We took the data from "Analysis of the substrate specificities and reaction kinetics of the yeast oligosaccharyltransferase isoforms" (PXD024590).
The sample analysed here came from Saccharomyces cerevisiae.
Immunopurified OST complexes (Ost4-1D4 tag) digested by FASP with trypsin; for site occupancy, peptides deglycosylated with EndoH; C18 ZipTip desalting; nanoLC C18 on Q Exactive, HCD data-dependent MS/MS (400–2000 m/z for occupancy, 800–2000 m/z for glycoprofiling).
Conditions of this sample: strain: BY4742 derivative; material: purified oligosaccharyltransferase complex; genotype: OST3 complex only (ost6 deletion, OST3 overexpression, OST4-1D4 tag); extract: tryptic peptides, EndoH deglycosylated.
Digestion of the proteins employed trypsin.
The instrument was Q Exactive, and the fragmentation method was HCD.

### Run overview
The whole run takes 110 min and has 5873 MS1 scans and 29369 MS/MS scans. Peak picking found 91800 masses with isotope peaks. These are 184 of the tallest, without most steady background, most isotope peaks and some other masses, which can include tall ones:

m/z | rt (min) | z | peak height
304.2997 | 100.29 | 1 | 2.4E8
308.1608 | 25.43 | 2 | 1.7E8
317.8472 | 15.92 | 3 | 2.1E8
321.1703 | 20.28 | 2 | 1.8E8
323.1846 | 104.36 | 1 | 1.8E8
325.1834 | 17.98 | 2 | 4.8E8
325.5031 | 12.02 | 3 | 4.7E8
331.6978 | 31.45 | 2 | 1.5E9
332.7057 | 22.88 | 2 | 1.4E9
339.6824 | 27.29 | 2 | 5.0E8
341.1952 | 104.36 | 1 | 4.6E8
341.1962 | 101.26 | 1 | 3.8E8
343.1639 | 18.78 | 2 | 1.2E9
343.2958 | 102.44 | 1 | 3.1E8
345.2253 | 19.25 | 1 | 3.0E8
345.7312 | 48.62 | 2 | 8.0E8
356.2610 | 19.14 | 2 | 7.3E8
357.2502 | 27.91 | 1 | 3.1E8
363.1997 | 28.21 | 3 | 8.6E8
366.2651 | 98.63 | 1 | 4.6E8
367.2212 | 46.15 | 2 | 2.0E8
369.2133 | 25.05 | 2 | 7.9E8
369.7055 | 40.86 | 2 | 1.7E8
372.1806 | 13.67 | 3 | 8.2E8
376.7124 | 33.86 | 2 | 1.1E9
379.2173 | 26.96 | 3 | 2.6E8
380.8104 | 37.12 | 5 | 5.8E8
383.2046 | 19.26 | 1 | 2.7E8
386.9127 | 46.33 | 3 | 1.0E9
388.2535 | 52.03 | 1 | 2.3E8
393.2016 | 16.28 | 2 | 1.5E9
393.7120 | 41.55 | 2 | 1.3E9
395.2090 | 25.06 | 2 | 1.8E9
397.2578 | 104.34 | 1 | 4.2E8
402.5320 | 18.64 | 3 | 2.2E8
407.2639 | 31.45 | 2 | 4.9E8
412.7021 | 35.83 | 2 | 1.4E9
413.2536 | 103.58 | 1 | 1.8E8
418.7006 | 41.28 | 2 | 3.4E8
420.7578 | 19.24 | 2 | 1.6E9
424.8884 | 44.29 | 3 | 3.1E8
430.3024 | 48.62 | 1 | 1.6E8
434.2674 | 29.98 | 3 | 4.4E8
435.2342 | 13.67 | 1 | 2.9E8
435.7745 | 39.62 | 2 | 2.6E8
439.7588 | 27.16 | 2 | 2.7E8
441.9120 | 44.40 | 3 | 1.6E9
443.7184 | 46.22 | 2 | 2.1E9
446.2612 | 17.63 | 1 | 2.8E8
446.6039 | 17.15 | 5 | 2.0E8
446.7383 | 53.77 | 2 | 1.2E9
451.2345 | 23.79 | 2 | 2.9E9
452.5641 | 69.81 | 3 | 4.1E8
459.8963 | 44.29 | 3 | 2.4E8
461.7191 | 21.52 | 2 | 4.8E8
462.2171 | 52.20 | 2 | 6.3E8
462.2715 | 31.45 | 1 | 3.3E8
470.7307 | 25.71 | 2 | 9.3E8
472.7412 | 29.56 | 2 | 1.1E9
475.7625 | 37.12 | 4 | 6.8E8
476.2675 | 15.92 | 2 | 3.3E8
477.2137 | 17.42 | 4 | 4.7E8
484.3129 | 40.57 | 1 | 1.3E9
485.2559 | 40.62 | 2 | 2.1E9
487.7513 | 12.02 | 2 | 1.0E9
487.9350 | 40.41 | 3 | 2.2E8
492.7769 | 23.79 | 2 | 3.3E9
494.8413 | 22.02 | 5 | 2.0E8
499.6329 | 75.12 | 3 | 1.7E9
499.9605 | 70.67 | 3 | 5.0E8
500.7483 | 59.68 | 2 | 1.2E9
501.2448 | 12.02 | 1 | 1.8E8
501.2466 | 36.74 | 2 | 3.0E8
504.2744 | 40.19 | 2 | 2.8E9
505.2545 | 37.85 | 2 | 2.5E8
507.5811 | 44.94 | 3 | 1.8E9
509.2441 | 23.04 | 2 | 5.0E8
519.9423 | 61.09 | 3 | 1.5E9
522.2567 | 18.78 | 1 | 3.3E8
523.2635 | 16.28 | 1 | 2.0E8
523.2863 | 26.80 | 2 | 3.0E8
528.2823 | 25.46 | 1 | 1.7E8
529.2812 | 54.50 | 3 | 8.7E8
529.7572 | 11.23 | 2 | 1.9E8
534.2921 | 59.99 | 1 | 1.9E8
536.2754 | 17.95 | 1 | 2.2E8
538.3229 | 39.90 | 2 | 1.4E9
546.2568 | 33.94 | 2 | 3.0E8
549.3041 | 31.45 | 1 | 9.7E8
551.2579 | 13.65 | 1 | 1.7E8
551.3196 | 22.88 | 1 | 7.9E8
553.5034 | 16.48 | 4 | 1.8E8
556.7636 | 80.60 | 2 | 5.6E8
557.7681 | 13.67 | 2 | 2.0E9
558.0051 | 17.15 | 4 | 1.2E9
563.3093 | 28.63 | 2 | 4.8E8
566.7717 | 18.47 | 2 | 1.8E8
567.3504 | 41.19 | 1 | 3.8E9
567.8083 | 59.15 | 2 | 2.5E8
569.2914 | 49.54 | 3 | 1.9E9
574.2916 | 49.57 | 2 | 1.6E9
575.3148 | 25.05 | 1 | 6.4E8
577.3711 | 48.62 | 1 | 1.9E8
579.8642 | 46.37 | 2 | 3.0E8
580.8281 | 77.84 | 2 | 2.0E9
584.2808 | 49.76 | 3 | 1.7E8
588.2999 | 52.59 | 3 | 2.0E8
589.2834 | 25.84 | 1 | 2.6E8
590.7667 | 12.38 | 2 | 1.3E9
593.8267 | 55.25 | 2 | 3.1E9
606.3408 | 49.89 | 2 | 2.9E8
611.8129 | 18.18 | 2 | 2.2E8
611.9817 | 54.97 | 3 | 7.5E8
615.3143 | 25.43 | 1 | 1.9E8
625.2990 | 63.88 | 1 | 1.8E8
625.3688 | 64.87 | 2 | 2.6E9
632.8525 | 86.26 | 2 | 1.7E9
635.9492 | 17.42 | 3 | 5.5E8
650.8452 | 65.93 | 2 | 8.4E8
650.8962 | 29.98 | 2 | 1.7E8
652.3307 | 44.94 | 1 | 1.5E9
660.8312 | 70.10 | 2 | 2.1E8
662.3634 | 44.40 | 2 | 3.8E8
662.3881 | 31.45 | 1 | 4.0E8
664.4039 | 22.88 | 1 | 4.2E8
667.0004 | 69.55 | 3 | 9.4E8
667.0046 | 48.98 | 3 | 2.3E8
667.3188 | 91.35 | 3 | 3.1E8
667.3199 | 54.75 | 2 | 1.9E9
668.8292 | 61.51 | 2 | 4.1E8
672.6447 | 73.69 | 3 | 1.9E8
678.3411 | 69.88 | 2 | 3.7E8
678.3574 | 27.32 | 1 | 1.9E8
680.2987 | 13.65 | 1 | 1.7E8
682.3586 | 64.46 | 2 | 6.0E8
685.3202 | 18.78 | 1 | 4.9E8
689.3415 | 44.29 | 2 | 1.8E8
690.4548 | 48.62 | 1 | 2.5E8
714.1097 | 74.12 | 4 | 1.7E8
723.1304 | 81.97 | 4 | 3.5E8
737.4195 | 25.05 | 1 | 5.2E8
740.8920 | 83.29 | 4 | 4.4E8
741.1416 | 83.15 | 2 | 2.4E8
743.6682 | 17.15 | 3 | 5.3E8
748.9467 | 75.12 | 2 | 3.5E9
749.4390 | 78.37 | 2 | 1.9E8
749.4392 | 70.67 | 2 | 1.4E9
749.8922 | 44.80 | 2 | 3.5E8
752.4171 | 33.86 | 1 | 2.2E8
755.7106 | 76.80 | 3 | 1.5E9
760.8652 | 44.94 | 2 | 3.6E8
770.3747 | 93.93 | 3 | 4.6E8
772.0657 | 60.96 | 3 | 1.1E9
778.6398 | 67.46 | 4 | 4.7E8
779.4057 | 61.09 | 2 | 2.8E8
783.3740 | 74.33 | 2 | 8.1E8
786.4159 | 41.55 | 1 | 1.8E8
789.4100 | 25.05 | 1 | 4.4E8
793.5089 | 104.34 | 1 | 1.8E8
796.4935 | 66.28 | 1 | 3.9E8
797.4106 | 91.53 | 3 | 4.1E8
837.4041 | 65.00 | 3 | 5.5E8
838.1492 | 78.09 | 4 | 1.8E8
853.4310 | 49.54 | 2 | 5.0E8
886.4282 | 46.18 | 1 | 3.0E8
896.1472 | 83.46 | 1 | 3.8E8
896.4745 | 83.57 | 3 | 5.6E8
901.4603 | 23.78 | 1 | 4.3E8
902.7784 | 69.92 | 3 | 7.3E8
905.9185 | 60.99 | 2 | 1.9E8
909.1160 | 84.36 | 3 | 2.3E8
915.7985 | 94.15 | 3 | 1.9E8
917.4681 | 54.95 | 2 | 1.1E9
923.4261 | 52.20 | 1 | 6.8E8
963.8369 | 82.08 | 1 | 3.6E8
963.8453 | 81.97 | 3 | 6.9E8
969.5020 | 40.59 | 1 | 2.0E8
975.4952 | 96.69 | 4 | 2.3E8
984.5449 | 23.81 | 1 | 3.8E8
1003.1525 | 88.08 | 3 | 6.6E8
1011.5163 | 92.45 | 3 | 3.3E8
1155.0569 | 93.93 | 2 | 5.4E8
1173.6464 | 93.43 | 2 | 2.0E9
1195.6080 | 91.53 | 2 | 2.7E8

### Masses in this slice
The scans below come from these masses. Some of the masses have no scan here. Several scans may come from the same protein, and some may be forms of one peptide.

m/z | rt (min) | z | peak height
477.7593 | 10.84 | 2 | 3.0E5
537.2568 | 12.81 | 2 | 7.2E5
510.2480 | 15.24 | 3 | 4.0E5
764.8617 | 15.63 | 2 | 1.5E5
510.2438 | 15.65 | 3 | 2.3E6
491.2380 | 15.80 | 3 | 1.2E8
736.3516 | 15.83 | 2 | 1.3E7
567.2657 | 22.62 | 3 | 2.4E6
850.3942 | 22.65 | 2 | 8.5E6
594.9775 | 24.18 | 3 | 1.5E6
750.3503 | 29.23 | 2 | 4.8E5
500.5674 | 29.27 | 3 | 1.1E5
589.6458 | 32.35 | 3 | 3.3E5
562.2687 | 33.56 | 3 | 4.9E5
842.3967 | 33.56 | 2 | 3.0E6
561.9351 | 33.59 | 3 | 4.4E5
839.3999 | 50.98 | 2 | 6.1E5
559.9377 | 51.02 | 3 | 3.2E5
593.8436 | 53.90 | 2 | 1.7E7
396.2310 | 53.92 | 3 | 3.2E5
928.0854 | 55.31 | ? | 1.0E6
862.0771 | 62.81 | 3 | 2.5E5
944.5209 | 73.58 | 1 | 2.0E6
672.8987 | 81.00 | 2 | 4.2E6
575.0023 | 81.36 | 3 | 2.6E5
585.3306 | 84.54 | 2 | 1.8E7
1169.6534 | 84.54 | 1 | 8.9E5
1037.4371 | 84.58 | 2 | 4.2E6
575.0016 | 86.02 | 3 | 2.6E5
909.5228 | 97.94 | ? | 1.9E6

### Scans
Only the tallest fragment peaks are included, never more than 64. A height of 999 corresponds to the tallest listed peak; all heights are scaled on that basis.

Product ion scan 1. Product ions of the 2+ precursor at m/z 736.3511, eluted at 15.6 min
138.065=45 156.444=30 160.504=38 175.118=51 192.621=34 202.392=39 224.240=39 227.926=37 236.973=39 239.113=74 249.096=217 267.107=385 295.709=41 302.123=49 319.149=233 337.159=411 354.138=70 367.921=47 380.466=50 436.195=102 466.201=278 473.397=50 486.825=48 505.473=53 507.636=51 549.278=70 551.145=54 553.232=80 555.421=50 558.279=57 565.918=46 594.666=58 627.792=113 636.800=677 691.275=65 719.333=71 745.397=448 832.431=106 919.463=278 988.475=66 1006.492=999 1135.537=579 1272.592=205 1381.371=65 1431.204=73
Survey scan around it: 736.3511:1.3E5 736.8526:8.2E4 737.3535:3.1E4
Explained peaks:
- 175.118: y1 +R
- 436.195: y3 +C[Carbamidomethyl]T
- 549.278: y4 +L
- 745.397: y6 +PV
- 832.431: y7 +S
- 919.463: y8 +S
- 1006.492: y9 +S
- 1135.537: y10 +E
- 1272.592: y11 +H
- 636.800: y11^2
- 337.159: b3 +AQH
- 466.201: b4 +E
- 553.232: b5 +S
- 988.475: y9-H2O
- 627.792: y11-H2O^2
- 319.149: b3-H2O
- 239.113: internal HE-CO
- 249.096: internal HE-H2O
- 267.107: internal HE
- 354.138: internal HES
Proposed peptide: AQHESSSPVLC[Carbamidomethyl]TR
Match probability: 99%
From: mRNA export factor GLE2 (GLE2, P40066)

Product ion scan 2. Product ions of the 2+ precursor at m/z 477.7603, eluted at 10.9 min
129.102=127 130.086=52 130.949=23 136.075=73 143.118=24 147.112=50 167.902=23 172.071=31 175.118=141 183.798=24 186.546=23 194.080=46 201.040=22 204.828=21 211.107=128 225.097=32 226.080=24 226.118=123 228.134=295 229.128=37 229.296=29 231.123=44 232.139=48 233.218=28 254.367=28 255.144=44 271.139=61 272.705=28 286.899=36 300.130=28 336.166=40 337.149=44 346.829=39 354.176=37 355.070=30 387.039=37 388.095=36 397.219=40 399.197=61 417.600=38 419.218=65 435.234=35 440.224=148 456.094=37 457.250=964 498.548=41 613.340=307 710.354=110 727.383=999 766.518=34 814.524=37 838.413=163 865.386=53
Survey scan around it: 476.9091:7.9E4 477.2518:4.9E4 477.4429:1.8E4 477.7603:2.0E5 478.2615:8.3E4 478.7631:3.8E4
Explained peaks:
- 175.118: y1 +R
- 232.139: y2 +G
- 457.250: y4 +PQ
- 229.128: y4^2
- 613.340: y6 +GV
- 727.383: y7 +N
- 228.134: b2 +VQ
- 399.197: b4 +NG
- 440.224: y4-NH3
- 710.354: y7-NH3
- 838.413: y8-NH3
- 211.107: b2-NH3
- 172.071: internal NG
- 226.118: internal PQ
- 271.139: internal NGV
- 300.130: internal QNG
Proposed peptide: VQNGVPQGR
Match probability: 99%
From: mRNA export factor GLE2 (GLE2, P40066)

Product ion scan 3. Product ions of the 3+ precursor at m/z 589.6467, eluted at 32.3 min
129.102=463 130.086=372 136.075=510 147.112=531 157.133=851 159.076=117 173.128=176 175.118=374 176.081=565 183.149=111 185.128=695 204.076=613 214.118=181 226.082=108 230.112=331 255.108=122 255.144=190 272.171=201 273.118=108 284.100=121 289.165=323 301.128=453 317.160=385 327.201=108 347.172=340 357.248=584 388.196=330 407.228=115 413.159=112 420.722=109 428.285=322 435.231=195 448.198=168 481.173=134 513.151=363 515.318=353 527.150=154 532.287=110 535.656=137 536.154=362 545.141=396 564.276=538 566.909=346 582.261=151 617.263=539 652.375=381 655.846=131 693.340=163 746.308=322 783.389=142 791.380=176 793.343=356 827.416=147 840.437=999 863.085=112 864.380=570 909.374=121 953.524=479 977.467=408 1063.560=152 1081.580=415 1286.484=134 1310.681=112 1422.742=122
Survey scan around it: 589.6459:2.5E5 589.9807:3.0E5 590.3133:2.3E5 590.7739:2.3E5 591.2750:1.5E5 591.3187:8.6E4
Explained peaks:
- 147.112: y1 +K
- 357.248: y3 +PI
- 428.285: y4 +A
- 515.318: y5 +S
- 652.375: y6 +H
- 840.437: y8 +GM
- 420.722: y8^2
- 953.524: y9 +I
- 1081.580: y10 +Q
- 1310.681: y12 +TQ
- 655.846: y12^2
- 827.416: y16^2
- 185.128: b2 +IA
- 129.102: y1-H2O
- 130.086: y1-NH3
- 1063.560: y10-H2O
- 532.287: y10-H2O^2
- 783.389: y15-NH3^2
- 157.133: a2
- 255.108: internal SGQ-H2O
- 273.118: internal SGQ
- 413.159: internal GMHS
Proposed peptide: IASGQTQQIGMHSAPIK
Match probability: 99%
From: mRNA export factor GLE2 (GLE2, P40066)

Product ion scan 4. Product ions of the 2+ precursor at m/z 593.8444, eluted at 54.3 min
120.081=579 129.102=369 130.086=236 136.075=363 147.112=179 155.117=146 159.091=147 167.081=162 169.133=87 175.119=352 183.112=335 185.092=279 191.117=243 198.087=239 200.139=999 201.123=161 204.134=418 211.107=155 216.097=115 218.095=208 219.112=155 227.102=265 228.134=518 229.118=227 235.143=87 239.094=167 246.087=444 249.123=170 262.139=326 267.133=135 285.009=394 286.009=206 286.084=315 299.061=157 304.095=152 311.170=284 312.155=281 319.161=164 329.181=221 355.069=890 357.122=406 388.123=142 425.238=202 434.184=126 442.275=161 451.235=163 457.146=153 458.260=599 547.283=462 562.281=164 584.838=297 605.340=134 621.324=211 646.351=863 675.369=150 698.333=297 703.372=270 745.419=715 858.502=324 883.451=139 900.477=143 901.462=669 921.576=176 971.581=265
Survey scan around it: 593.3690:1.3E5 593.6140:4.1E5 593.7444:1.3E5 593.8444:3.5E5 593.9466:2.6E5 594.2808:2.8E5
Explained peaks:
- 175.119: y1 +R
- 547.283: y5
- 646.351: y6 +V
- 745.419: y7 +V
- 858.502: y8 +L
- 971.581: y9 +L
- 216.097: b2 +QS
- 329.181: b3 +L
- 198.087: b2-H2O
- 311.170: b3-H2O
- 312.155: b3-NH3
- 425.238: b4-NH3
- 584.838: parent-H2O^2
Proposed peptide: QSLLVVATAER
Match probability: 99%
From: mRNA export factor GLE2 (GLE2, P40066)

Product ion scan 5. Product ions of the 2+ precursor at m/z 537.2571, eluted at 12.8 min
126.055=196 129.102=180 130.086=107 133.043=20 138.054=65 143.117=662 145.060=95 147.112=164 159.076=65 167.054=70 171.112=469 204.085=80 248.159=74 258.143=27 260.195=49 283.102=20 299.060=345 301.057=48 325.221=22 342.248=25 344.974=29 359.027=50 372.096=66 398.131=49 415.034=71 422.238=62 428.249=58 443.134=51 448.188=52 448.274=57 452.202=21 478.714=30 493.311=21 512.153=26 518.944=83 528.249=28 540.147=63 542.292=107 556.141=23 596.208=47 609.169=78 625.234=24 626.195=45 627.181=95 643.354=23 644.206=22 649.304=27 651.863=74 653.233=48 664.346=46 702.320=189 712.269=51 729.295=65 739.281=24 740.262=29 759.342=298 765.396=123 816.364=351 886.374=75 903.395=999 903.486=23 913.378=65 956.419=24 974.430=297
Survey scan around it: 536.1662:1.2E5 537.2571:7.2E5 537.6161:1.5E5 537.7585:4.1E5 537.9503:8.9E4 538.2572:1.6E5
Explained peaks:
- 147.112: y1 +K
- 260.195: y2 +L
- 542.292: y5 +D[Dehydrated]NA
- 702.320: y6 +C[Carbamidomethyl]
- 759.342: y7 +G
- 816.364: y8 +G
- 903.395: y9 +S
- 452.202: y9^2
- 974.430: y10 +A
- 171.112: b2 +VA
- 258.143: b3 +S
- 129.102: y1-H2O
- 130.086: y1-NH3
- 428.249: y4-NH3
- 886.374: y9-NH3
- 956.419: y10-H2O
- 478.714: y10-H2O^2
- 143.117: a2
- 528.249: parent-H2O^2
- 145.060: internal SG
- 159.076: internal AS
- 283.102: internal D[Dehydrated]NA
- 372.096: internal C[Carbamidomethyl]D[Dehydrated]N
- 443.134: internal C[Carbamidomethyl]D[Dehydrated]NA
- 133.043: imm. C(cam)
Proposed peptide: VASGGC[Carbamidomethyl]D[Dehydrated]NALK
Match probability: 90%
From: mRNA export factor GLE2 (GLE2, P40066)

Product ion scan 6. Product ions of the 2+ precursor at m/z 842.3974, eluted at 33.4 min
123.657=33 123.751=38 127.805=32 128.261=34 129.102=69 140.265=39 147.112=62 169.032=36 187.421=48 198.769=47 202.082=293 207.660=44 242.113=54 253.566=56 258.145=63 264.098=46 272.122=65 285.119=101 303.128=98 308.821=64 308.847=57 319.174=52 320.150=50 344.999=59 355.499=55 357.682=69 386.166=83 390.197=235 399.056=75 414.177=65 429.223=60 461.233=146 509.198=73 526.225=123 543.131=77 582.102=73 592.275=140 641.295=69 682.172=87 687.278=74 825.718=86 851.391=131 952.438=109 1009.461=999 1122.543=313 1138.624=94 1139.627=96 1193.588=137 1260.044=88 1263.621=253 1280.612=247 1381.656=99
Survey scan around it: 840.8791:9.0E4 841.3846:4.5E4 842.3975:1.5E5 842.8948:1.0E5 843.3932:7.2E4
Explained peaks:
- 147.112: y1 +K
- 390.197: y3 +NE
- 461.233: y4 +A
- 592.275: y5 +M
- 851.391: y8 +STA
- 952.438: y9 +T
- 1009.461: y10 +G
- 1122.543: y11 +L
- 1193.588: y12 +A
- 1280.612: y13 +S
- 1381.656: y14 +T
- 202.082: b2 +SN
- 303.128: b3 +T
- 129.102: y1-H2O
- 258.145: y2-H2O
- 285.119: b3-H2O
- 386.166: b4-H2O
Proposed peptide: SNTTSALGTSTAMANEK
Match probability: 99%
From: mRNA export factor GLE2 (GLE2, P40066)

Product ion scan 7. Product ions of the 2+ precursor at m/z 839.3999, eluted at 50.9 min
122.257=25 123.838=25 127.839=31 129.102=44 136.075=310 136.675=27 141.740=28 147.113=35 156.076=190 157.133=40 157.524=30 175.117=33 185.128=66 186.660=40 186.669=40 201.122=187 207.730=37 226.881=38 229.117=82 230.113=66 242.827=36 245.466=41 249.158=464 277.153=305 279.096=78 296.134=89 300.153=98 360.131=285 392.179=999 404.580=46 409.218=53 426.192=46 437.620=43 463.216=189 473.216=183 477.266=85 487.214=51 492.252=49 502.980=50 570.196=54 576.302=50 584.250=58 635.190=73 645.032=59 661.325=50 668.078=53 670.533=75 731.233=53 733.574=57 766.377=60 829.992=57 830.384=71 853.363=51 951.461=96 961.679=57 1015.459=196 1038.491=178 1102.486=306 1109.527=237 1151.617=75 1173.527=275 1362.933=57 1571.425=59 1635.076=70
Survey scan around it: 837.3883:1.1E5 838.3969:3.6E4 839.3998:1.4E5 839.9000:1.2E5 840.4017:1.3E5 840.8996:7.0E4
Explained peaks:
- 156.076: y1 +H
- 360.131: y3 +GM[Oxidation]
- 473.216: y4 +I
- 830.384: y7 +TQQ
- 1015.459: y9 +GQ
- 1102.486: y10 +S
- 1173.527: y11 +A
- 277.153: b2 +LY
- 392.179: b3 +D
- 576.302: b5 +IA
- 296.134: y3-CH4SO
- 409.218: y4-CH4SO
- 584.250: y5-NH3
- 766.377: y7-CH4SO
- 951.461: y9-CH4SO
- 1038.491: y10-CH4SO
- 1109.527: y11-CH4SO
- 249.158: a2
- 157.133: internal IA-CO
- 185.128: internal IA
- 201.122: internal DI-CO
- 229.117: internal DI
- 230.113: internal QT
- 279.096: internal YD
- 300.153: internal DIA
- 463.216: internal YDIA
- 136.075: imm. Y
Proposed peptide: LYDIASGQTQQIGM[Oxidation]H
Match probability: 99%
From: mRNA export factor GLE2 (GLE2, P40066)

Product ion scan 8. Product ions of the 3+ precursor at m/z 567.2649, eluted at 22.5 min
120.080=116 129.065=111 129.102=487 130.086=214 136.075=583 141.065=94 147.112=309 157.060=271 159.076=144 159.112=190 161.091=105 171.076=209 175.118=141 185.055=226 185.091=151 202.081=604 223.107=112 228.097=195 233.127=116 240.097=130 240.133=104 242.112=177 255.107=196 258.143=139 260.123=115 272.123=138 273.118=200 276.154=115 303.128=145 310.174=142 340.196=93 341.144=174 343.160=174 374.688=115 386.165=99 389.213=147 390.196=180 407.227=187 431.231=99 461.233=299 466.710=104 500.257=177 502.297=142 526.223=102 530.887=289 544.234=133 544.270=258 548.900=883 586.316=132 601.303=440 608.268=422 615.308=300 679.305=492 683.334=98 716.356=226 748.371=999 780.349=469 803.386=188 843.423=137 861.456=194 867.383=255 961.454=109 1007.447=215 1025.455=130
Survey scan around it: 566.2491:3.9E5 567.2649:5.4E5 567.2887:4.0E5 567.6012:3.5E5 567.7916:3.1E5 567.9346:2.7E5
Relative to scan 6, the neutral mass is about 15.99 Da heavier. Shared peaks include scan 6's b2, b3, y1, y3 and y4. Moved by the same mass: that scan's y5 to 608.268, y8 to 867.383, y10 to 1025.455.
Explained peaks:
- 147.112: y1 +K
- 276.154: y2 +E
- 390.196: y3 +N
- 461.233: y4 +A
- 608.268: y5 +M[Oxidation]
- 679.305: y6 +A
- 780.349: y7 +T
- 867.383: y8 +S
- 1025.455: y10 +GT
- 202.081: b2 +SN
- 303.128: b3 +T
- 129.102: y1-H2O
- 130.086: y1-NH3
- 258.143: y2-H2O
- 544.270: y5-CH4SO
- 615.308: y6-CH4SO
- 716.356: y7-CH4SO
- 803.386: y8-CH4SO
- 961.454: y10-CH4SO
- 1007.447: y10-H2O
- 185.055: b2-NH3
- 386.165: b4-H2O
- 544.234: b6-H2O
- 242.112: internal TSA-H2O
- 260.123: internal TSA
Proposed peptide: SNTTSALGTSTAM[Oxidation]ANEK
Match probability: 99%
From: mRNA export factor GLE2 (GLE2, P40066)

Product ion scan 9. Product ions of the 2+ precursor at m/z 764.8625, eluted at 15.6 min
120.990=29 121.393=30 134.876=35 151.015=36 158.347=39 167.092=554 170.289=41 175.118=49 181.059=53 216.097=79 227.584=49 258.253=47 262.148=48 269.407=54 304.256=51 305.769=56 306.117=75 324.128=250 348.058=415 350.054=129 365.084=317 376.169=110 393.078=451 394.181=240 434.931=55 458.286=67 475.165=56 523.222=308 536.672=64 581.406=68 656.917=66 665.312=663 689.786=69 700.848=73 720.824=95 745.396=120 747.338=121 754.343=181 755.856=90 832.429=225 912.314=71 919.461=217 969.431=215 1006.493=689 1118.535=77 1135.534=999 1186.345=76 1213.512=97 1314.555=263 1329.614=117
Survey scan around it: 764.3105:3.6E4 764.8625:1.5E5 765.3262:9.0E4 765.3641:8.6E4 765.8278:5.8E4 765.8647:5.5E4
Relative to scan 1, the neutral mass is about 57.02 Da heavier. The peaks in common include that scan's y1, y6, y7, y8, y9 and y10. Shifted by that mass, divided by the ion's charge: scan 1's b3 to 394.181, b4 to 523.222, y11 to 1329.614, y11^2 to 665.312.
Explained peaks:
- 175.118: y1 +R
- 745.396: y6
- 832.429: y7 +S
- 919.461: y8 +S
- 1006.493: y9 +S
- 1135.534: y10 +E
- 1329.614: y11 +H[Carbamidomethyl]
- 665.312: y11^2
- 394.181: b3 +AQH[Carbamidomethyl]
- 523.222: b4 +E
- 720.824: y12-NH3^2
- 376.169: b3-H2O
- 755.856: parent-H2O^2
- 306.117: internal H[Carbamidomethyl]E-H2O
- 324.128: internal H[Carbamidomethyl]E
Proposed peptide: AQH[Carbamidomethyl]ESSSPVLC[Carbamidomethyl]TR
Match probability: 90%
From: mRNA export factor GLE2 (GLE2, P40066)

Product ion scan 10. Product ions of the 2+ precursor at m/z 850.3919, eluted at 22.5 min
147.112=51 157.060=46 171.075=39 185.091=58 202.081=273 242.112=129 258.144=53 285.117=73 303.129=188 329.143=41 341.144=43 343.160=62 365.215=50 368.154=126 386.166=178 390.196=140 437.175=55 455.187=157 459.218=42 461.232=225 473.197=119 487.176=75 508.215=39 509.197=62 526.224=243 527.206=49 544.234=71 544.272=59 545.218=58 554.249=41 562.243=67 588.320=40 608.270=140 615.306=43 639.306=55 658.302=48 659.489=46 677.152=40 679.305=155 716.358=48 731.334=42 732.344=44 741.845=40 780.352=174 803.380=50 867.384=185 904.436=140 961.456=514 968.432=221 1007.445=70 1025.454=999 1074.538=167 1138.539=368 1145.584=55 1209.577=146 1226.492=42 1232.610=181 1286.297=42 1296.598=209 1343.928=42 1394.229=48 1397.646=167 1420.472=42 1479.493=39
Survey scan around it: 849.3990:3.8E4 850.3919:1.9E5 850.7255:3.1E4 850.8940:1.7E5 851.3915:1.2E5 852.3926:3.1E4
Same neutral mass as scan 8, at another charge and at about the same time. The peaks in common include scan 8's y1, y3, y4, y5, y6, y7, y8 and y10.
Explained peaks:
- 147.112: y1 +K
- 390.196: y3 +NE
- 461.232: y4 +A
- 608.270: y5 +M[Oxidation]
- 679.305: y6 +A
- 780.352: y7 +T
- 867.384: y8 +S
- 968.432: y9 +T
- 1025.454: y10 +G
- 1138.539: y11 +L
- 1209.577: y12 +A
- 1296.598: y13 +S
- 1397.646: y14 +T
- 202.081: b2 +SN
- 303.129: b3 +T
- 562.243: b6 +TSA
- 732.344: b8 +LG
- 258.144: y2-H2O
- 544.272: y5-CH4SO
- 615.306: y6-CH4SO
- 716.358: y7-CH4SO
- 803.380: y8-CH4SO
- 904.436: y9-CH4SO
- 961.456: y10-CH4SO
- 1007.445: y10-H2O
- 1074.538: y11-CH4SO
- 1232.610: y13-CH4SO
- 285.117: b3-H2O
- 386.166: b4-H2O
- 473.197: b5-H2O
- 544.234: b6-H2O
- 545.218: b6-NH3
- 658.302: b7-NH3
Proposed peptide: SNTTSALGTSTAM[Oxidation]ANEK
Match probability: 99%
From: mRNA export factor GLE2 (GLE2, P40066)

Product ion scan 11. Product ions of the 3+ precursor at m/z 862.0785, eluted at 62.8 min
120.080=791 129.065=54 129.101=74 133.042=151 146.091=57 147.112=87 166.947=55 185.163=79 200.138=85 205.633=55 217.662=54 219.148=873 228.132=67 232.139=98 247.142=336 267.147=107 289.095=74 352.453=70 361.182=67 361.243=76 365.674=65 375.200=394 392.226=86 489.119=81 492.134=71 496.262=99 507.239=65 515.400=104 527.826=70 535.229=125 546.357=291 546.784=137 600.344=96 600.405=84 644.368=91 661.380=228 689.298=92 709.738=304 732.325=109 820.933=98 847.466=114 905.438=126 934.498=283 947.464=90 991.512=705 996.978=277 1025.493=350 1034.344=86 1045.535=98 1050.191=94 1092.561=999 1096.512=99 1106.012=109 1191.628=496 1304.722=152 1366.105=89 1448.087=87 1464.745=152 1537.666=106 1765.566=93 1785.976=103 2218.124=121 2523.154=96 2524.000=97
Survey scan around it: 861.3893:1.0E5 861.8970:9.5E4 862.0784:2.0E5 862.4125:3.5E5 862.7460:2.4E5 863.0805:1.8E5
Explained peaks:
- 147.112: y1 +K
- 361.243: y3 +TI
- 546.357: y4 +K[Carbamidomethyl]
- 661.380: y5 +D
- 847.466: y6 +W
- 934.498: y7 +S
- 991.512: y8 +G
- 496.262: y8^2
- 1092.561: y9 +T
- 546.784: y9^2
- 1191.628: y10 +V
- 1304.722: y11 +I
- 1464.745: y12 +C[Carbamidomethyl]
- 996.978: y17^2
- 1025.493: y18^2 +G
- 247.142: b2 +FV
- 375.200: b3 +Q
- 535.229: b4 +C[Carbamidomethyl]
- 689.298: b6 +GP
- 129.101: y1-H2O
- 1096.512: y19-H2O^2
- 219.148: a2
- 200.138: internal VQ-CO
- 228.132: internal VQ
- 289.095: internal QC[Carbamidomethyl]
- 120.080: imm. F
- 133.042: imm. C(cam)
Proposed peptide: FVQC[Carbamidomethyl]GPSNTEC[Carbamidomethyl]IVTGSWDK[Carbamidomethyl]TIK
Match probability: 90%
From: mRNA export factor GLE2 (GLE2, P40066)

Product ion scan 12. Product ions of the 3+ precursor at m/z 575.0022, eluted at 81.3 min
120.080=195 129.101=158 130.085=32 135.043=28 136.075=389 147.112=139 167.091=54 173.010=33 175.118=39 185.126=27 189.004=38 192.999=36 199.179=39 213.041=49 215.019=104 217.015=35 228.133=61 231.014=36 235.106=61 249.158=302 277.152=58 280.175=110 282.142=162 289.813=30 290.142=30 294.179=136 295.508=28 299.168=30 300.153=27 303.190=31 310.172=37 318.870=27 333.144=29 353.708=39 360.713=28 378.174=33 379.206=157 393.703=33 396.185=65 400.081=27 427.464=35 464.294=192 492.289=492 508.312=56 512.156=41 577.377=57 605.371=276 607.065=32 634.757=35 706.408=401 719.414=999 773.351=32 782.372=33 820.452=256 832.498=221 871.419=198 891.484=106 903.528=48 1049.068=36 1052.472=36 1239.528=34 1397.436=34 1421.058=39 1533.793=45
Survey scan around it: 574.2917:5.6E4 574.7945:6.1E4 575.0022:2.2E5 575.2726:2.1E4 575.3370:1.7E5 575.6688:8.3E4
Explained peaks:
- 147.112: y1 +K
- 294.179: y2 +F
- 508.312: y4 +TI
- 706.408: y6 +PT
- 353.708: y6^2
- 820.452: y7 +N
- 891.484: y8 +A
- 379.206: b3 +[Carbamidomethyl]-HIA
- 492.289: b4 +I
- 605.371: b5 +I
- 303.190: b5^2
- 719.414: b6 +N
- 832.498: b7 +L
- 903.528: b8 +A
- 129.101: y1-H2O
- 130.085: y1-NH3
- 277.152: y2-NH3
- 167.091: a1
- 280.175: a2
- 464.294: a4
- 577.377: a5
- 185.126: internal IA
- 228.133: internal IN
- 282.142: internal PTT-H2O
- 299.168: internal NLA
- 300.153: internal PTT
- 120.080: imm. F
Proposed peptide: [Carbamidomethyl]-HIAIINLANPTTIFK
Match probability: 65%
Other candidates: H[Carbamidomethyl]IAIINLANPTTIFK (10%)
From: mRNA export factor GLE2 (GLE2, P40066), if the peptide is right

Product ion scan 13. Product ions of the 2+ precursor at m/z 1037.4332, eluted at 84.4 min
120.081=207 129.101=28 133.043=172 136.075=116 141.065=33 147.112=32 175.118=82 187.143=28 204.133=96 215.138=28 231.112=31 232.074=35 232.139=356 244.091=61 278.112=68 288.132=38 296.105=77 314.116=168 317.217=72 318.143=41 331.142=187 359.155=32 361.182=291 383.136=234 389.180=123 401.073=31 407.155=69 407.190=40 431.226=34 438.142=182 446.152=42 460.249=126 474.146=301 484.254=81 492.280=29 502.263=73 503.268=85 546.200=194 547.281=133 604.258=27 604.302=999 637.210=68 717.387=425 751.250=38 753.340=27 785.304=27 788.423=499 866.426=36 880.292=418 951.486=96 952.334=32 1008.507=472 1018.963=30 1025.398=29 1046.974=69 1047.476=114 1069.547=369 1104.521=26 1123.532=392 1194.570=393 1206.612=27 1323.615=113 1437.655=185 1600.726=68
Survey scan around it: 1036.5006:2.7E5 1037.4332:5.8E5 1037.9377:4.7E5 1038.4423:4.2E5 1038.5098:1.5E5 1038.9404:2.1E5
Explained peaks:
- 175.118: y1 +R
- 232.139: y2 +G
- 361.182: y3 +E
- 460.249: y4 +V
- 547.281: y5 +S
- 604.302: y6 +G
- 717.387: y7 +I
- 788.423: y8 +A
- 951.486: y9 +Y
- 1008.507: y10 +G
- 1123.532: y11 +D
- 1194.570: y12 +A
- 1323.615: y13 +E
- 1437.655: y14 +N
- 1600.726: y15 +Y
- 314.116: b3 +C[Pyro-carbamidomethyl]VA
- 474.146: b4 +C[Carbamidomethyl]
- 637.210: b5 +Y
- 751.250: b6 +N
- 880.292: b7 +E
- 296.105: b3-H2O
- 446.152: a4
- 232.074: internal AC[Carbamidomethyl]
- 244.091: internal NE
- 278.112: internal YN
- 331.142: internal VAC[Carbamidomethyl]
- 407.155: internal YNE
- 438.142: internal C[Carbamidomethyl]YN
- 133.043: imm. C(cam)
- 136.075: imm. Y
Proposed peptide: C[Pyro-carbamidomethyl]VAC[Carbamidomethyl]YNEADGYAIGSVEGR
Match probability: 70%
From: mRNA export factor GLE2 (GLE2, P40066), if the peptide is right

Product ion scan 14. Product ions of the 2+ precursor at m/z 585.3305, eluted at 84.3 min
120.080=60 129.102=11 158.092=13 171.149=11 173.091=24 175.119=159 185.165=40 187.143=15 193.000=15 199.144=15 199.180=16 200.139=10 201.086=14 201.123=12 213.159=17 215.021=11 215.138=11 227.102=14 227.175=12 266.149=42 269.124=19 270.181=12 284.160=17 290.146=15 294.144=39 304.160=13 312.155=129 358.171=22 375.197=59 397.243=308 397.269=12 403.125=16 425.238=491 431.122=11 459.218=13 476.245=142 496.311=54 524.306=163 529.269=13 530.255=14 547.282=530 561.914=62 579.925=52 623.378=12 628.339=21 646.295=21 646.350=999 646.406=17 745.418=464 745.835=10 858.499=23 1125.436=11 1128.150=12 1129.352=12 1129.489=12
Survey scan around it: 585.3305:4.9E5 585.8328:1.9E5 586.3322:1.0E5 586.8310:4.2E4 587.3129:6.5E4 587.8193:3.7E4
Compared with scan 4, the neutral mass is about 17.03 Da lighter. Recurring here: that scan's y1, y5, y6, y7 and y8. Shifted by that mass: scan 4's b3 to 312.155.
Explained peaks:
- 175.119: y1 +R
- 304.160: y2 +E
- 375.197: y3 +A
- 476.245: y4 +T
- 547.282: y5 +A
- 646.350: y6 +V
- 745.418: y7 +V
- 858.499: y8 +L
- 312.155: b3 +[Gln->pyro-Glu]-QSL
- 425.238: b4 +L
- 524.306: b5 +V
- 623.378: b6 +V
- 158.092: y1-NH3
- 358.171: y3-NH3
- 459.218: y4-NH3
- 529.269: y5-H2O
- 530.255: y5-NH3
- 628.339: y6-H2O
- 294.144: b3-H2O
- 284.160: a3
- 397.243: a4
- 496.311: a5
- 171.149: internal VV-CO
- 173.091: internal AT
- 185.165: internal LV-CO
- 199.144: internal VV
- 199.180: internal LL-CO
- 201.086: internal AE
- 201.123: internal SL
- 213.159: internal LV
- 227.175: internal LL
- 270.181: internal VVA
Proposed peptide: [Gln->pyro-Glu]-QSLLVVATAER
Match probability: 99%
From: mRNA export factor GLE2 (GLE2, P40066)

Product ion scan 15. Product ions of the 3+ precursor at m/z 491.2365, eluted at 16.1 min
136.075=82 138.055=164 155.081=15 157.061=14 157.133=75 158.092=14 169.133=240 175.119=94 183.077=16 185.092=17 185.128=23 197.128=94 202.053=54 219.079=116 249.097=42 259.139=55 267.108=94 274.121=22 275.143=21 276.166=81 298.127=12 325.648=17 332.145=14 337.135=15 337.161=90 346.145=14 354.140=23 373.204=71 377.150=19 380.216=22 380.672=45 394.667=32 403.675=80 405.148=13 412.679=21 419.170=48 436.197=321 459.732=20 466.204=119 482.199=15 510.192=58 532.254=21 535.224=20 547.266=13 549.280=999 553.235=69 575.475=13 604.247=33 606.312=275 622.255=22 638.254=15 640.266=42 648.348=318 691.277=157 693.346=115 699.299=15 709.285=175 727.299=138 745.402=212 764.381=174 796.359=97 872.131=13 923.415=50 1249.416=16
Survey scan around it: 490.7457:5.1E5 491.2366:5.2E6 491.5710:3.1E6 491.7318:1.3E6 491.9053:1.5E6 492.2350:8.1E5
The same neutral mass as scan 1, in a different charge state and at about the same time. The peaks in common include that scan's b3, b4, b5, y1, y3, y4 and y6.
Explained peaks:
- 175.119: y1 +R
- 276.166: y2 +T
- 436.197: y3 +C[Carbamidomethyl]
- 549.280: y4 +L
- 275.143: y4^2
- 648.348: y5 +V
- 745.402: y6 +P
- 373.204: y6^2
- 337.161: b3 +AQH
- 466.204: b4 +E
- 553.235: b5 +S
- 640.266: b6 +S
- 727.299: b7 +S
- 412.679: b8^2 +P
- 923.415: b9 +V
- 158.092: y1-NH3
- 259.139: y2-NH3
- 419.170: y3-NH3
- 532.254: y4-NH3
- 183.077: b2-NH3
- 535.224: b5-H2O
- 622.255: b6-H2O
- 709.285: b7-H2O
- 403.675: b8-H2O^2
- 699.299: a7
- 169.133: internal PV-CO
- 185.092: internal SP
- 197.128: internal PV
- 249.097: internal HE-H2O
- 267.108: internal HE
- 274.121: internal LC[Carbamidomethyl]
- 354.140: internal HES
- 482.199: internal QHES
Proposed peptide: AQHESSSPVLC[Carbamidomethyl]TR
Match probability: 99%
From: mRNA export factor GLE2 (GLE2, P40066)

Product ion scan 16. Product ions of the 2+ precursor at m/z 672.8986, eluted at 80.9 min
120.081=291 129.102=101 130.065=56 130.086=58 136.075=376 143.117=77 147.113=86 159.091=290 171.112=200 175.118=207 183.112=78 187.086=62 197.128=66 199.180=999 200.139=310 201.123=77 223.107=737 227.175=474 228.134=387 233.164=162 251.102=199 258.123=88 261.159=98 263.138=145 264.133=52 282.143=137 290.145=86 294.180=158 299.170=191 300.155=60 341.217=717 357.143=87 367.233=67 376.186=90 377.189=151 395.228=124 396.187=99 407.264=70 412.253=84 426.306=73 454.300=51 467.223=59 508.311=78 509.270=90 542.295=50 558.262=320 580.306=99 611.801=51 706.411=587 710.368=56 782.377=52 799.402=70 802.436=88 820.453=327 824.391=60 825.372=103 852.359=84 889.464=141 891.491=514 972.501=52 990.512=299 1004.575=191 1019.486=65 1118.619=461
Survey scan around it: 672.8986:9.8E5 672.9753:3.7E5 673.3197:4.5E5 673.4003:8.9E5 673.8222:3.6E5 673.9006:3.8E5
Explained peaks:
- 147.113: y1 +K
- 294.180: y2 +F
- 407.264: y3 +I
- 508.311: y4 +T
- 706.411: y6 +PT
- 820.453: y7 +N
- 891.491: y8 +A
- 1004.575: y9 +L
- 1118.619: y10 +N
- 227.175: b2 +II
- 341.217: b3 +N
- 454.300: b4 +L
- 129.102: y1-H2O
- 130.086: y1-NH3
- 802.436: y7-H2O
- 199.180: a2
- 426.306: a4
- 200.139: internal IN-CO
- 228.134: internal IN
- 233.164: internal IF-CO
- 261.159: internal IF
- 282.143: internal PTT-H2O
- 299.170: internal NLA
- 300.155: internal PTT
- 412.253: internal INLA
- 120.081: imm. F
Proposed peptide: IINLANPTTIFK
Match probability: 99%
From: mRNA export factor GLE2 (GLE2, P40066)

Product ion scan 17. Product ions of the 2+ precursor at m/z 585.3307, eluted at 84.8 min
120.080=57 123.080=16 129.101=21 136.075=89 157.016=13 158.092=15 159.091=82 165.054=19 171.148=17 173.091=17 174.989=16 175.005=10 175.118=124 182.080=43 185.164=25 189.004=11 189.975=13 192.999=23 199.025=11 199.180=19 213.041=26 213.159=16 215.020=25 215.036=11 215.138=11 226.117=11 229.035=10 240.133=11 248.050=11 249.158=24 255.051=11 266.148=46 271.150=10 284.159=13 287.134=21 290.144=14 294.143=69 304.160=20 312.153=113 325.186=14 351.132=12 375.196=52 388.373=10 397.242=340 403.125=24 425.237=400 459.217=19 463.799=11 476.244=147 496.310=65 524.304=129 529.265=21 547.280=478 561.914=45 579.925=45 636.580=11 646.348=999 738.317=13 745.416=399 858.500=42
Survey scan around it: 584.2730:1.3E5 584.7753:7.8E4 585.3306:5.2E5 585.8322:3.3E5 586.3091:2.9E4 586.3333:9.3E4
Same precursor as scan 14. Shared peaks include scan 14's y1, y2, y3, y4, y5, y6, y7 and y8.
Explained peaks:
- 175.118: y1 +R
- 304.160: y2 +E
- 375.196: y3 +A
- 476.244: y4 +T
- 547.280: y5 +A
- 646.348: y6 +V
- 745.416: y7 +V
- 858.500: y8 +L
- 312.153: b3 +[Gln->pyro-Glu]-QSL
- 425.237: b4 +L
- 524.304: b5 +V
- 158.092: y1-NH3
- 287.134: y2-NH3
- 459.217: y4-NH3
- 529.265: y5-H2O
- 294.143: b3-H2O
- 284.159: a3
- 397.242: a4
- 496.310: a5
- 173.091: internal AT
- 185.164: internal LV-CO
- 213.159: internal LV
Proposed peptide: [Gln->pyro-Glu]-QSLLVVATAER
Match probability: 99%
From: mRNA export factor GLE2 (GLE2, P40066)

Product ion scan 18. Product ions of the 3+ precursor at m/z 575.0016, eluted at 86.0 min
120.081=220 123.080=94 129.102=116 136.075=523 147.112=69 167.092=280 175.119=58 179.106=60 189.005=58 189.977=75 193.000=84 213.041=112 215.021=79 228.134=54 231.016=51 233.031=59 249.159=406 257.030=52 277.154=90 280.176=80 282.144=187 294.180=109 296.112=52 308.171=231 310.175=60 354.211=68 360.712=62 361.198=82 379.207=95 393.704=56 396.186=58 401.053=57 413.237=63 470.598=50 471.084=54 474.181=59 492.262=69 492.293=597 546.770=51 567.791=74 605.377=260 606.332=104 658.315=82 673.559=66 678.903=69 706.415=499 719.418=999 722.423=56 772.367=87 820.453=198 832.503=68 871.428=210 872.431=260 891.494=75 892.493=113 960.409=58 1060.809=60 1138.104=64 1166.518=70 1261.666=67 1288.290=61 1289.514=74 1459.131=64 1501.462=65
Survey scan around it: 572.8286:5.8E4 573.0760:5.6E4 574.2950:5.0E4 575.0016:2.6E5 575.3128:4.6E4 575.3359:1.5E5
Explained peaks:
- 147.112: y1 +K
- 294.180: y2 +F
- 706.415: y6
- 820.453: y7 +N
- 891.494: y8 +A
- 308.171: b2 +H[Carbamidomethyl]I
- 379.207: b3 +A
- 492.293: b4 +I
- 605.377: b5 +I
- 719.418: b6 +N
- 832.503: b7 +L
- 129.102: y1-H2O
- 277.154: y2-NH3
- 361.198: b3-H2O
- 167.092: a1
- 280.176: a2
- 228.134: internal IN
- 413.237: internal PTTI
- 120.081: imm. F
Proposed peptide: H[Carbamidomethyl]IAIINLANPTTIFK
Match probability: 50%
Other candidates: [Carbamidomethyl]-HIAIINLANPTTIFK (25%)
From: mRNA export factor GLE2 (GLE2, P40066), if the peptide is right

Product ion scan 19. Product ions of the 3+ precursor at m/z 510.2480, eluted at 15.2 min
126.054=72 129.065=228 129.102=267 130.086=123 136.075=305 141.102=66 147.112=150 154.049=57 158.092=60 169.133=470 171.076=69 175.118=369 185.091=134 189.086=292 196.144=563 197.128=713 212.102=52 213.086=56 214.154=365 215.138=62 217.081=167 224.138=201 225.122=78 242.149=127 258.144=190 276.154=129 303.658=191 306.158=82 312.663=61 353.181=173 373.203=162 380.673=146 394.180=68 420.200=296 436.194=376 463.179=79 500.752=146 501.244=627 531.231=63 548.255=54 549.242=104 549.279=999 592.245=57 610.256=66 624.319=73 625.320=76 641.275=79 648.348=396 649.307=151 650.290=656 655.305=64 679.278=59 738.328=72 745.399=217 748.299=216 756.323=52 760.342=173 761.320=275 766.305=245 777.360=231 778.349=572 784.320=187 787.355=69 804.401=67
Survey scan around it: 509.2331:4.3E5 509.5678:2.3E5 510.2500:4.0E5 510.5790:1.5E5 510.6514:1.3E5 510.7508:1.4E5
Same neutral mass as scan 9, in a different charge state and at about the same time. The peaks in common include scan 9's b3, y1 and y6.
Explained peaks:
- 175.118: y1 +R
- 436.194: y3 +C[Carbamidomethyl]T
- 549.279: y4 +L
- 648.348: y5 +V
- 745.399: y6 +P
- 373.203: y6^2
- 394.180: b3 +AQH[Carbamidomethyl]
- 610.256: b5 +ES
- 784.320: b7 +SS
- 158.092: y1-NH3
- 592.245: b5-H2O
- 679.278: b6-H2O
- 766.305: b7-H2O
- 756.323: a7
Proposed peptide: AQH[Carbamidomethyl]ESSSPVLC[Carbamidomethyl]TR
Match probability: 55%
Other candidates: [Carbamidomethyl]-AQHESSSPVLC[Carbamidomethyl]TR (30%)
From: mRNA export factor GLE2 (GLE2, P40066)

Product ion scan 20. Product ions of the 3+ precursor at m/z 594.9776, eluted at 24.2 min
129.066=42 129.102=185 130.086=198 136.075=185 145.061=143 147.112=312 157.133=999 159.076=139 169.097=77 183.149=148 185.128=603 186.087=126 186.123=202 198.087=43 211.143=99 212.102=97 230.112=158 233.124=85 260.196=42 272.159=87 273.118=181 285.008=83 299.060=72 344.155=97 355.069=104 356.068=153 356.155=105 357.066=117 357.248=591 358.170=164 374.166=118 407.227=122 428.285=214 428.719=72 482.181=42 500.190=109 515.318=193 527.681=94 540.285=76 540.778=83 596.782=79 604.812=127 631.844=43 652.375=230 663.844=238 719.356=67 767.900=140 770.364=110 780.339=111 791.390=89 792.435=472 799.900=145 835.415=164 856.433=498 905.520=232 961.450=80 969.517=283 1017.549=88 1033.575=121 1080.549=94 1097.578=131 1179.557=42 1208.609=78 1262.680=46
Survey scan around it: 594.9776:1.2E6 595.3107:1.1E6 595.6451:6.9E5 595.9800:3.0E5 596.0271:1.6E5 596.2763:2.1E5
Compared with scan 3, this peptide measures about 15.99 Da heavier. The peaks in common include scan 3's b2, y1, y3, y4, y5 and y6. Moved by the same mass, divided by the ion's charge: scan 3's y8 to 856.433, y8^2 to 428.719, y9 to 969.517, y10 to 1097.578, y12^2 to 663.844.
Explained peaks:
- 147.112: y1 +K
- 260.196: y2 +I
- 357.248: y3 +P
- 428.285: y4 +A
- 515.318: y5 +S
- 652.375: y6 +H
- 856.433: y8 +GM[Oxidation]
- 428.719: y8^2
- 969.517: y9 +I
- 1097.578: y10 +Q
- 663.844: y12^2 +TQ
- 799.900: y15^2 +SGQ
- 835.415: y16^2 +A
- 185.128: b2 +IA
- 272.159: b3 +S
- 129.102: y1-H2O
- 130.086: y1-NH3
- 792.435: y8-CH4SO
- 905.520: y9-CH4SO
- 1033.575: y10-CH4SO
- 1080.549: y10-NH3
- 540.778: y10-NH3^2
- 1208.609: y11-NH3
- 604.812: y11-NH3^2
- 1262.680: y12-CH4SO
- 631.844: y12-CH4SO^2
- 719.356: y13-NH3^2
- 767.900: y15-CH4SO^2
- 791.390: y15-NH3^2
- 157.133: a2
- 145.061: internal SG
- 159.076: internal AS
- 169.097: internal AP
- 183.149: internal PI-CO
- 186.087: internal GQ
- 211.143: internal PI
- 212.102: internal QT-H2O
- 230.112: internal QT
- 273.118: internal SGQ
- 344.155: internal ASGQ
- 358.170: internal QTQ
- 374.166: internal SGQT
Proposed peptide: IASGQTQQIGM[Oxidation]HSAPIK
Match probability: 99%
From: mRNA export factor GLE2 (GLE2, P40066)

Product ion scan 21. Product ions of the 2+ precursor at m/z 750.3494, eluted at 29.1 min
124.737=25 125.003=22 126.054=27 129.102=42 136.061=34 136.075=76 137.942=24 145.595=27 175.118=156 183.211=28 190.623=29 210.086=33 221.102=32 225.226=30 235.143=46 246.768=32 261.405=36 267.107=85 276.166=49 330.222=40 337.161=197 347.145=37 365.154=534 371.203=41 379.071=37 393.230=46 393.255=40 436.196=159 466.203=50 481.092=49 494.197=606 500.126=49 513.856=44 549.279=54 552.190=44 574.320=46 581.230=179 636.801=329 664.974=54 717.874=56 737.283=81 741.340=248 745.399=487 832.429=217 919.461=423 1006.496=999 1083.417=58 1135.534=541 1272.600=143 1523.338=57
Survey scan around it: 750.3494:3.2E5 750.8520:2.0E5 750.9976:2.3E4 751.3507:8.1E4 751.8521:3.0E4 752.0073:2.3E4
Compared with scan 15, the neutral mass is about 28.00 Da heavier. Shared peaks include scan 15's y1, y2, y3, y4 and y6. Shifted by that mass: scan 15's b3 to 365.154, b4 to 494.197, b5 to 581.230.
Explained peaks:
- 175.118: y1 +R
- 276.166: y2 +T
- 436.196: y3 +C[Carbamidomethyl]
- 549.279: y4 +L
- 745.399: y6 +PV
- 832.429: y7 +S
- 919.461: y8 +S
- 1006.496: y9 +S
- 1135.534: y10 +E
- 1272.600: y11 +H
- 636.801: y11^2
- 365.154: b3 +[Formyl]-AQH
- 494.197: b4 +E
- 581.230: b5 +S
- 210.086: b2-H2O
- 347.145: b3-H2O
- 737.283: b7-H2O
- 337.161: a3
- 466.203: a4
- 741.340: parent-H2O^2
- 267.107: internal HE
Proposed peptide: [Formyl]-AQHESSSPVLC[Carbamidomethyl]TR
Match probability: 90%
From: mRNA export factor GLE2 (GLE2, P40066)

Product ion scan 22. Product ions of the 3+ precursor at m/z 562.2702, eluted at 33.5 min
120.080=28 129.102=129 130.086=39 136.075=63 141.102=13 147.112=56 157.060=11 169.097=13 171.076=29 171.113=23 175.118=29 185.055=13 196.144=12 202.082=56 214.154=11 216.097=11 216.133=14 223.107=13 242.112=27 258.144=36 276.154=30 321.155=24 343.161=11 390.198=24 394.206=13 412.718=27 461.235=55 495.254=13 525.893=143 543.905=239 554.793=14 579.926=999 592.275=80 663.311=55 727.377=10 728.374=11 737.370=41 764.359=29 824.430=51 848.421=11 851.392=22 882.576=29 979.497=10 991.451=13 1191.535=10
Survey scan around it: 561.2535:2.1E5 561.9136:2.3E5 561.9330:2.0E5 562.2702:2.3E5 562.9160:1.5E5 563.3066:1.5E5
Explained peaks:
- 147.112: y1 +K
- 276.154: y2 +E
- 390.198: y3 +N
- 461.235: y4 +A
- 592.275: y5 +M
- 663.311: y6 +A
- 764.359: y7 +T
- 851.392: y8 +S
- 202.082: b2 +SN
- 129.102: y1-H2O
- 130.086: y1-NH3
- 258.144: y2-H2O
- 991.451: y10-H2O
- 185.055: b2-NH3
Proposed peptide: SNTTSALGTSTAMANEK as its M+1 isotope
Match probability: 99%
From: mRNA export factor GLE2 (GLE2, P40066)

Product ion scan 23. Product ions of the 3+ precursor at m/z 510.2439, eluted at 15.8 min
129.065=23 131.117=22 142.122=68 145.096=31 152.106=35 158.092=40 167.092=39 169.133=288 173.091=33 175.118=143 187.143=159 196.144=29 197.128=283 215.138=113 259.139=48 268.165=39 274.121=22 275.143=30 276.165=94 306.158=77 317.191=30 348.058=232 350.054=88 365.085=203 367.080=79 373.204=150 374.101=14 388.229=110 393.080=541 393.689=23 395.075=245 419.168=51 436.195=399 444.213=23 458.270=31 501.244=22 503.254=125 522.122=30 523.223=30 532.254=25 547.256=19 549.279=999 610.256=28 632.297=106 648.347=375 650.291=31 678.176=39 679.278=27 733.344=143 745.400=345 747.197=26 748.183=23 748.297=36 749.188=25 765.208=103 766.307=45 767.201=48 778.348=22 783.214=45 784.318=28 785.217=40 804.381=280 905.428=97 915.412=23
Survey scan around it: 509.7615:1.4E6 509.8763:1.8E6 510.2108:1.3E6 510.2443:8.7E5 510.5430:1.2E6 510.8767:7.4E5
Same neutral mass as scan 9, at another charge and at about the same time. A modification may sit on another residue here, which would move the fragments between the two sites. Recurring here: scan 9's b4, y1 and y6.
Explained peaks:
- 175.118: y1 +R
- 276.165: y2 +T
- 436.195: y3 +C[Carbamidomethyl]
- 549.279: y4 +L
- 275.143: y4^2
- 648.347: y5 +V
- 745.400: y6 +P
- 373.204: y6^2
- 129.065: b1 +[Carbamidomethyl]-A
- 523.223: b4 +QHE
- 610.256: b5 +S
- 784.318: b7 +SS
- 158.092: y1-NH3
- 259.139: y2-NH3
- 419.168: y3-NH3
- 532.254: y4-NH3
- 679.278: b6-H2O
- 766.307: b7-H2O
- 169.133: internal PV-CO
- 197.128: internal PV
- 274.121: internal LC[Carbamidomethyl]
Proposed peptide: [Carbamidomethyl]-AQHESSSPVLC[Carbamidomethyl]TR
Match probability: 65%
Other candidates: AQH[Carbamidomethyl]ESSSPVLC[Carbamidomethyl]TR (15%)
From: mRNA export factor GLE2 (GLE2, P40066)

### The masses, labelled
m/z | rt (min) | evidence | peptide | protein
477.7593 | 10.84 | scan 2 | VQNGVPQGR | GLE2
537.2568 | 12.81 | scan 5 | VASGGC[Carbamidomethyl]D[Dehydrated]NALK | GLE2
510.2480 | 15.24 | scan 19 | AQH[Carbamidomethyl]ESSSPVLC[Carbamidomethyl]TR (site uncertain) | GLE2
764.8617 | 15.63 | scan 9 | AQH[Carbamidomethyl]ESSSPVLC[Carbamidomethyl]TR | GLE2
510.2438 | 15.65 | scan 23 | [Carbamidomethyl]-AQHESSSPVLC[Carbamidomethyl]TR (site uncertain) | GLE2
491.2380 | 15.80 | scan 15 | AQHESSSPVLC[Carbamidomethyl]TR | GLE2
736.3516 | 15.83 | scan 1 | AQHESSSPVLC[Carbamidomethyl]TR | GLE2
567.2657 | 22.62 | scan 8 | SNTTSALGTSTAM[Oxidation]ANEK | GLE2
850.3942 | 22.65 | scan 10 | SNTTSALGTSTAM[Oxidation]ANEK | GLE2
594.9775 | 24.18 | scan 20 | IASGQTQQIGM[Oxidation]HSAPIK | GLE2
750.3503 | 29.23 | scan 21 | [Formyl]-AQHESSSPVLC[Carbamidomethyl]TR | GLE2
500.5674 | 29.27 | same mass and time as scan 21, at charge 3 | [Formyl]-AQHESSSPVLC[Carbamidomethyl]TR | GLE2
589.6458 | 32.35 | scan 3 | IASGQTQQIGMHSAPIK | GLE2
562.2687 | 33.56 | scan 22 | SNTTSALGTSTAMANEK as its M+1 isotope | GLE2
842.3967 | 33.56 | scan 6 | SNTTSALGTSTAMANEK | GLE2
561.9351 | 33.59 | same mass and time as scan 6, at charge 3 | SNTTSALGTSTAMANEK | GLE2
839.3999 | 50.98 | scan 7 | LYDIASGQTQQIGM[Oxidation]H | GLE2
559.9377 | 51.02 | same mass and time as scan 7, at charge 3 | LYDIASGQTQQIGM[Oxidation]H | GLE2
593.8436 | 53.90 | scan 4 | QSLLVVATAER | GLE2
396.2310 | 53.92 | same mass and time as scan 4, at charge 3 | QSLLVVATAER | GLE2
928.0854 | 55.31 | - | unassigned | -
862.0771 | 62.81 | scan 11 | FVQC[Carbamidomethyl]GPSNTEC[Carbamidomethyl]IVTGSWDK[Carbamidomethyl]TIK | GLE2
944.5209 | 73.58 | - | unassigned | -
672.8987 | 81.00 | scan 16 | IINLANPTTIFK | GLE2
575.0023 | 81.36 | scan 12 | [Carbamidomethyl]-HIAIINLANPTTIFK (uncertain) | GLE2, if the peptide is right
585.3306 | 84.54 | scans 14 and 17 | [Gln->pyro-Glu]-QSLLVVATAER | GLE2
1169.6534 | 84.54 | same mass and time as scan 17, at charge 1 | [Gln->pyro-Glu]-QSLLVVATAER | GLE2
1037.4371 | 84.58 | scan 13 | C[Pyro-carbamidomethyl]VAC[Carbamidomethyl]YNEADGYAIGSVEGR (uncertain) | GLE2, if the peptide is right
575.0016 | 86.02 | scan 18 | H[Carbamidomethyl]IAIINLANPTTIFK (only a guess) | GLE2, if the peptide is right
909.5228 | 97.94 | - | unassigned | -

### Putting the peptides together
- Scans 1, 2, 3, 4, 5, 6, 7, 8, 9, 10, 11, 14, 15, 16, 17, 19, 20, 21, 22 and 23: 9 peptides of mRNA export factor GLE2 (GLE2, P40066). These scans cover residues 7-23, 66-87, 95-125, 129-150, 176-186 and 190-201 of its 365 residues. Scans 12, 13 and 18 may belong here too.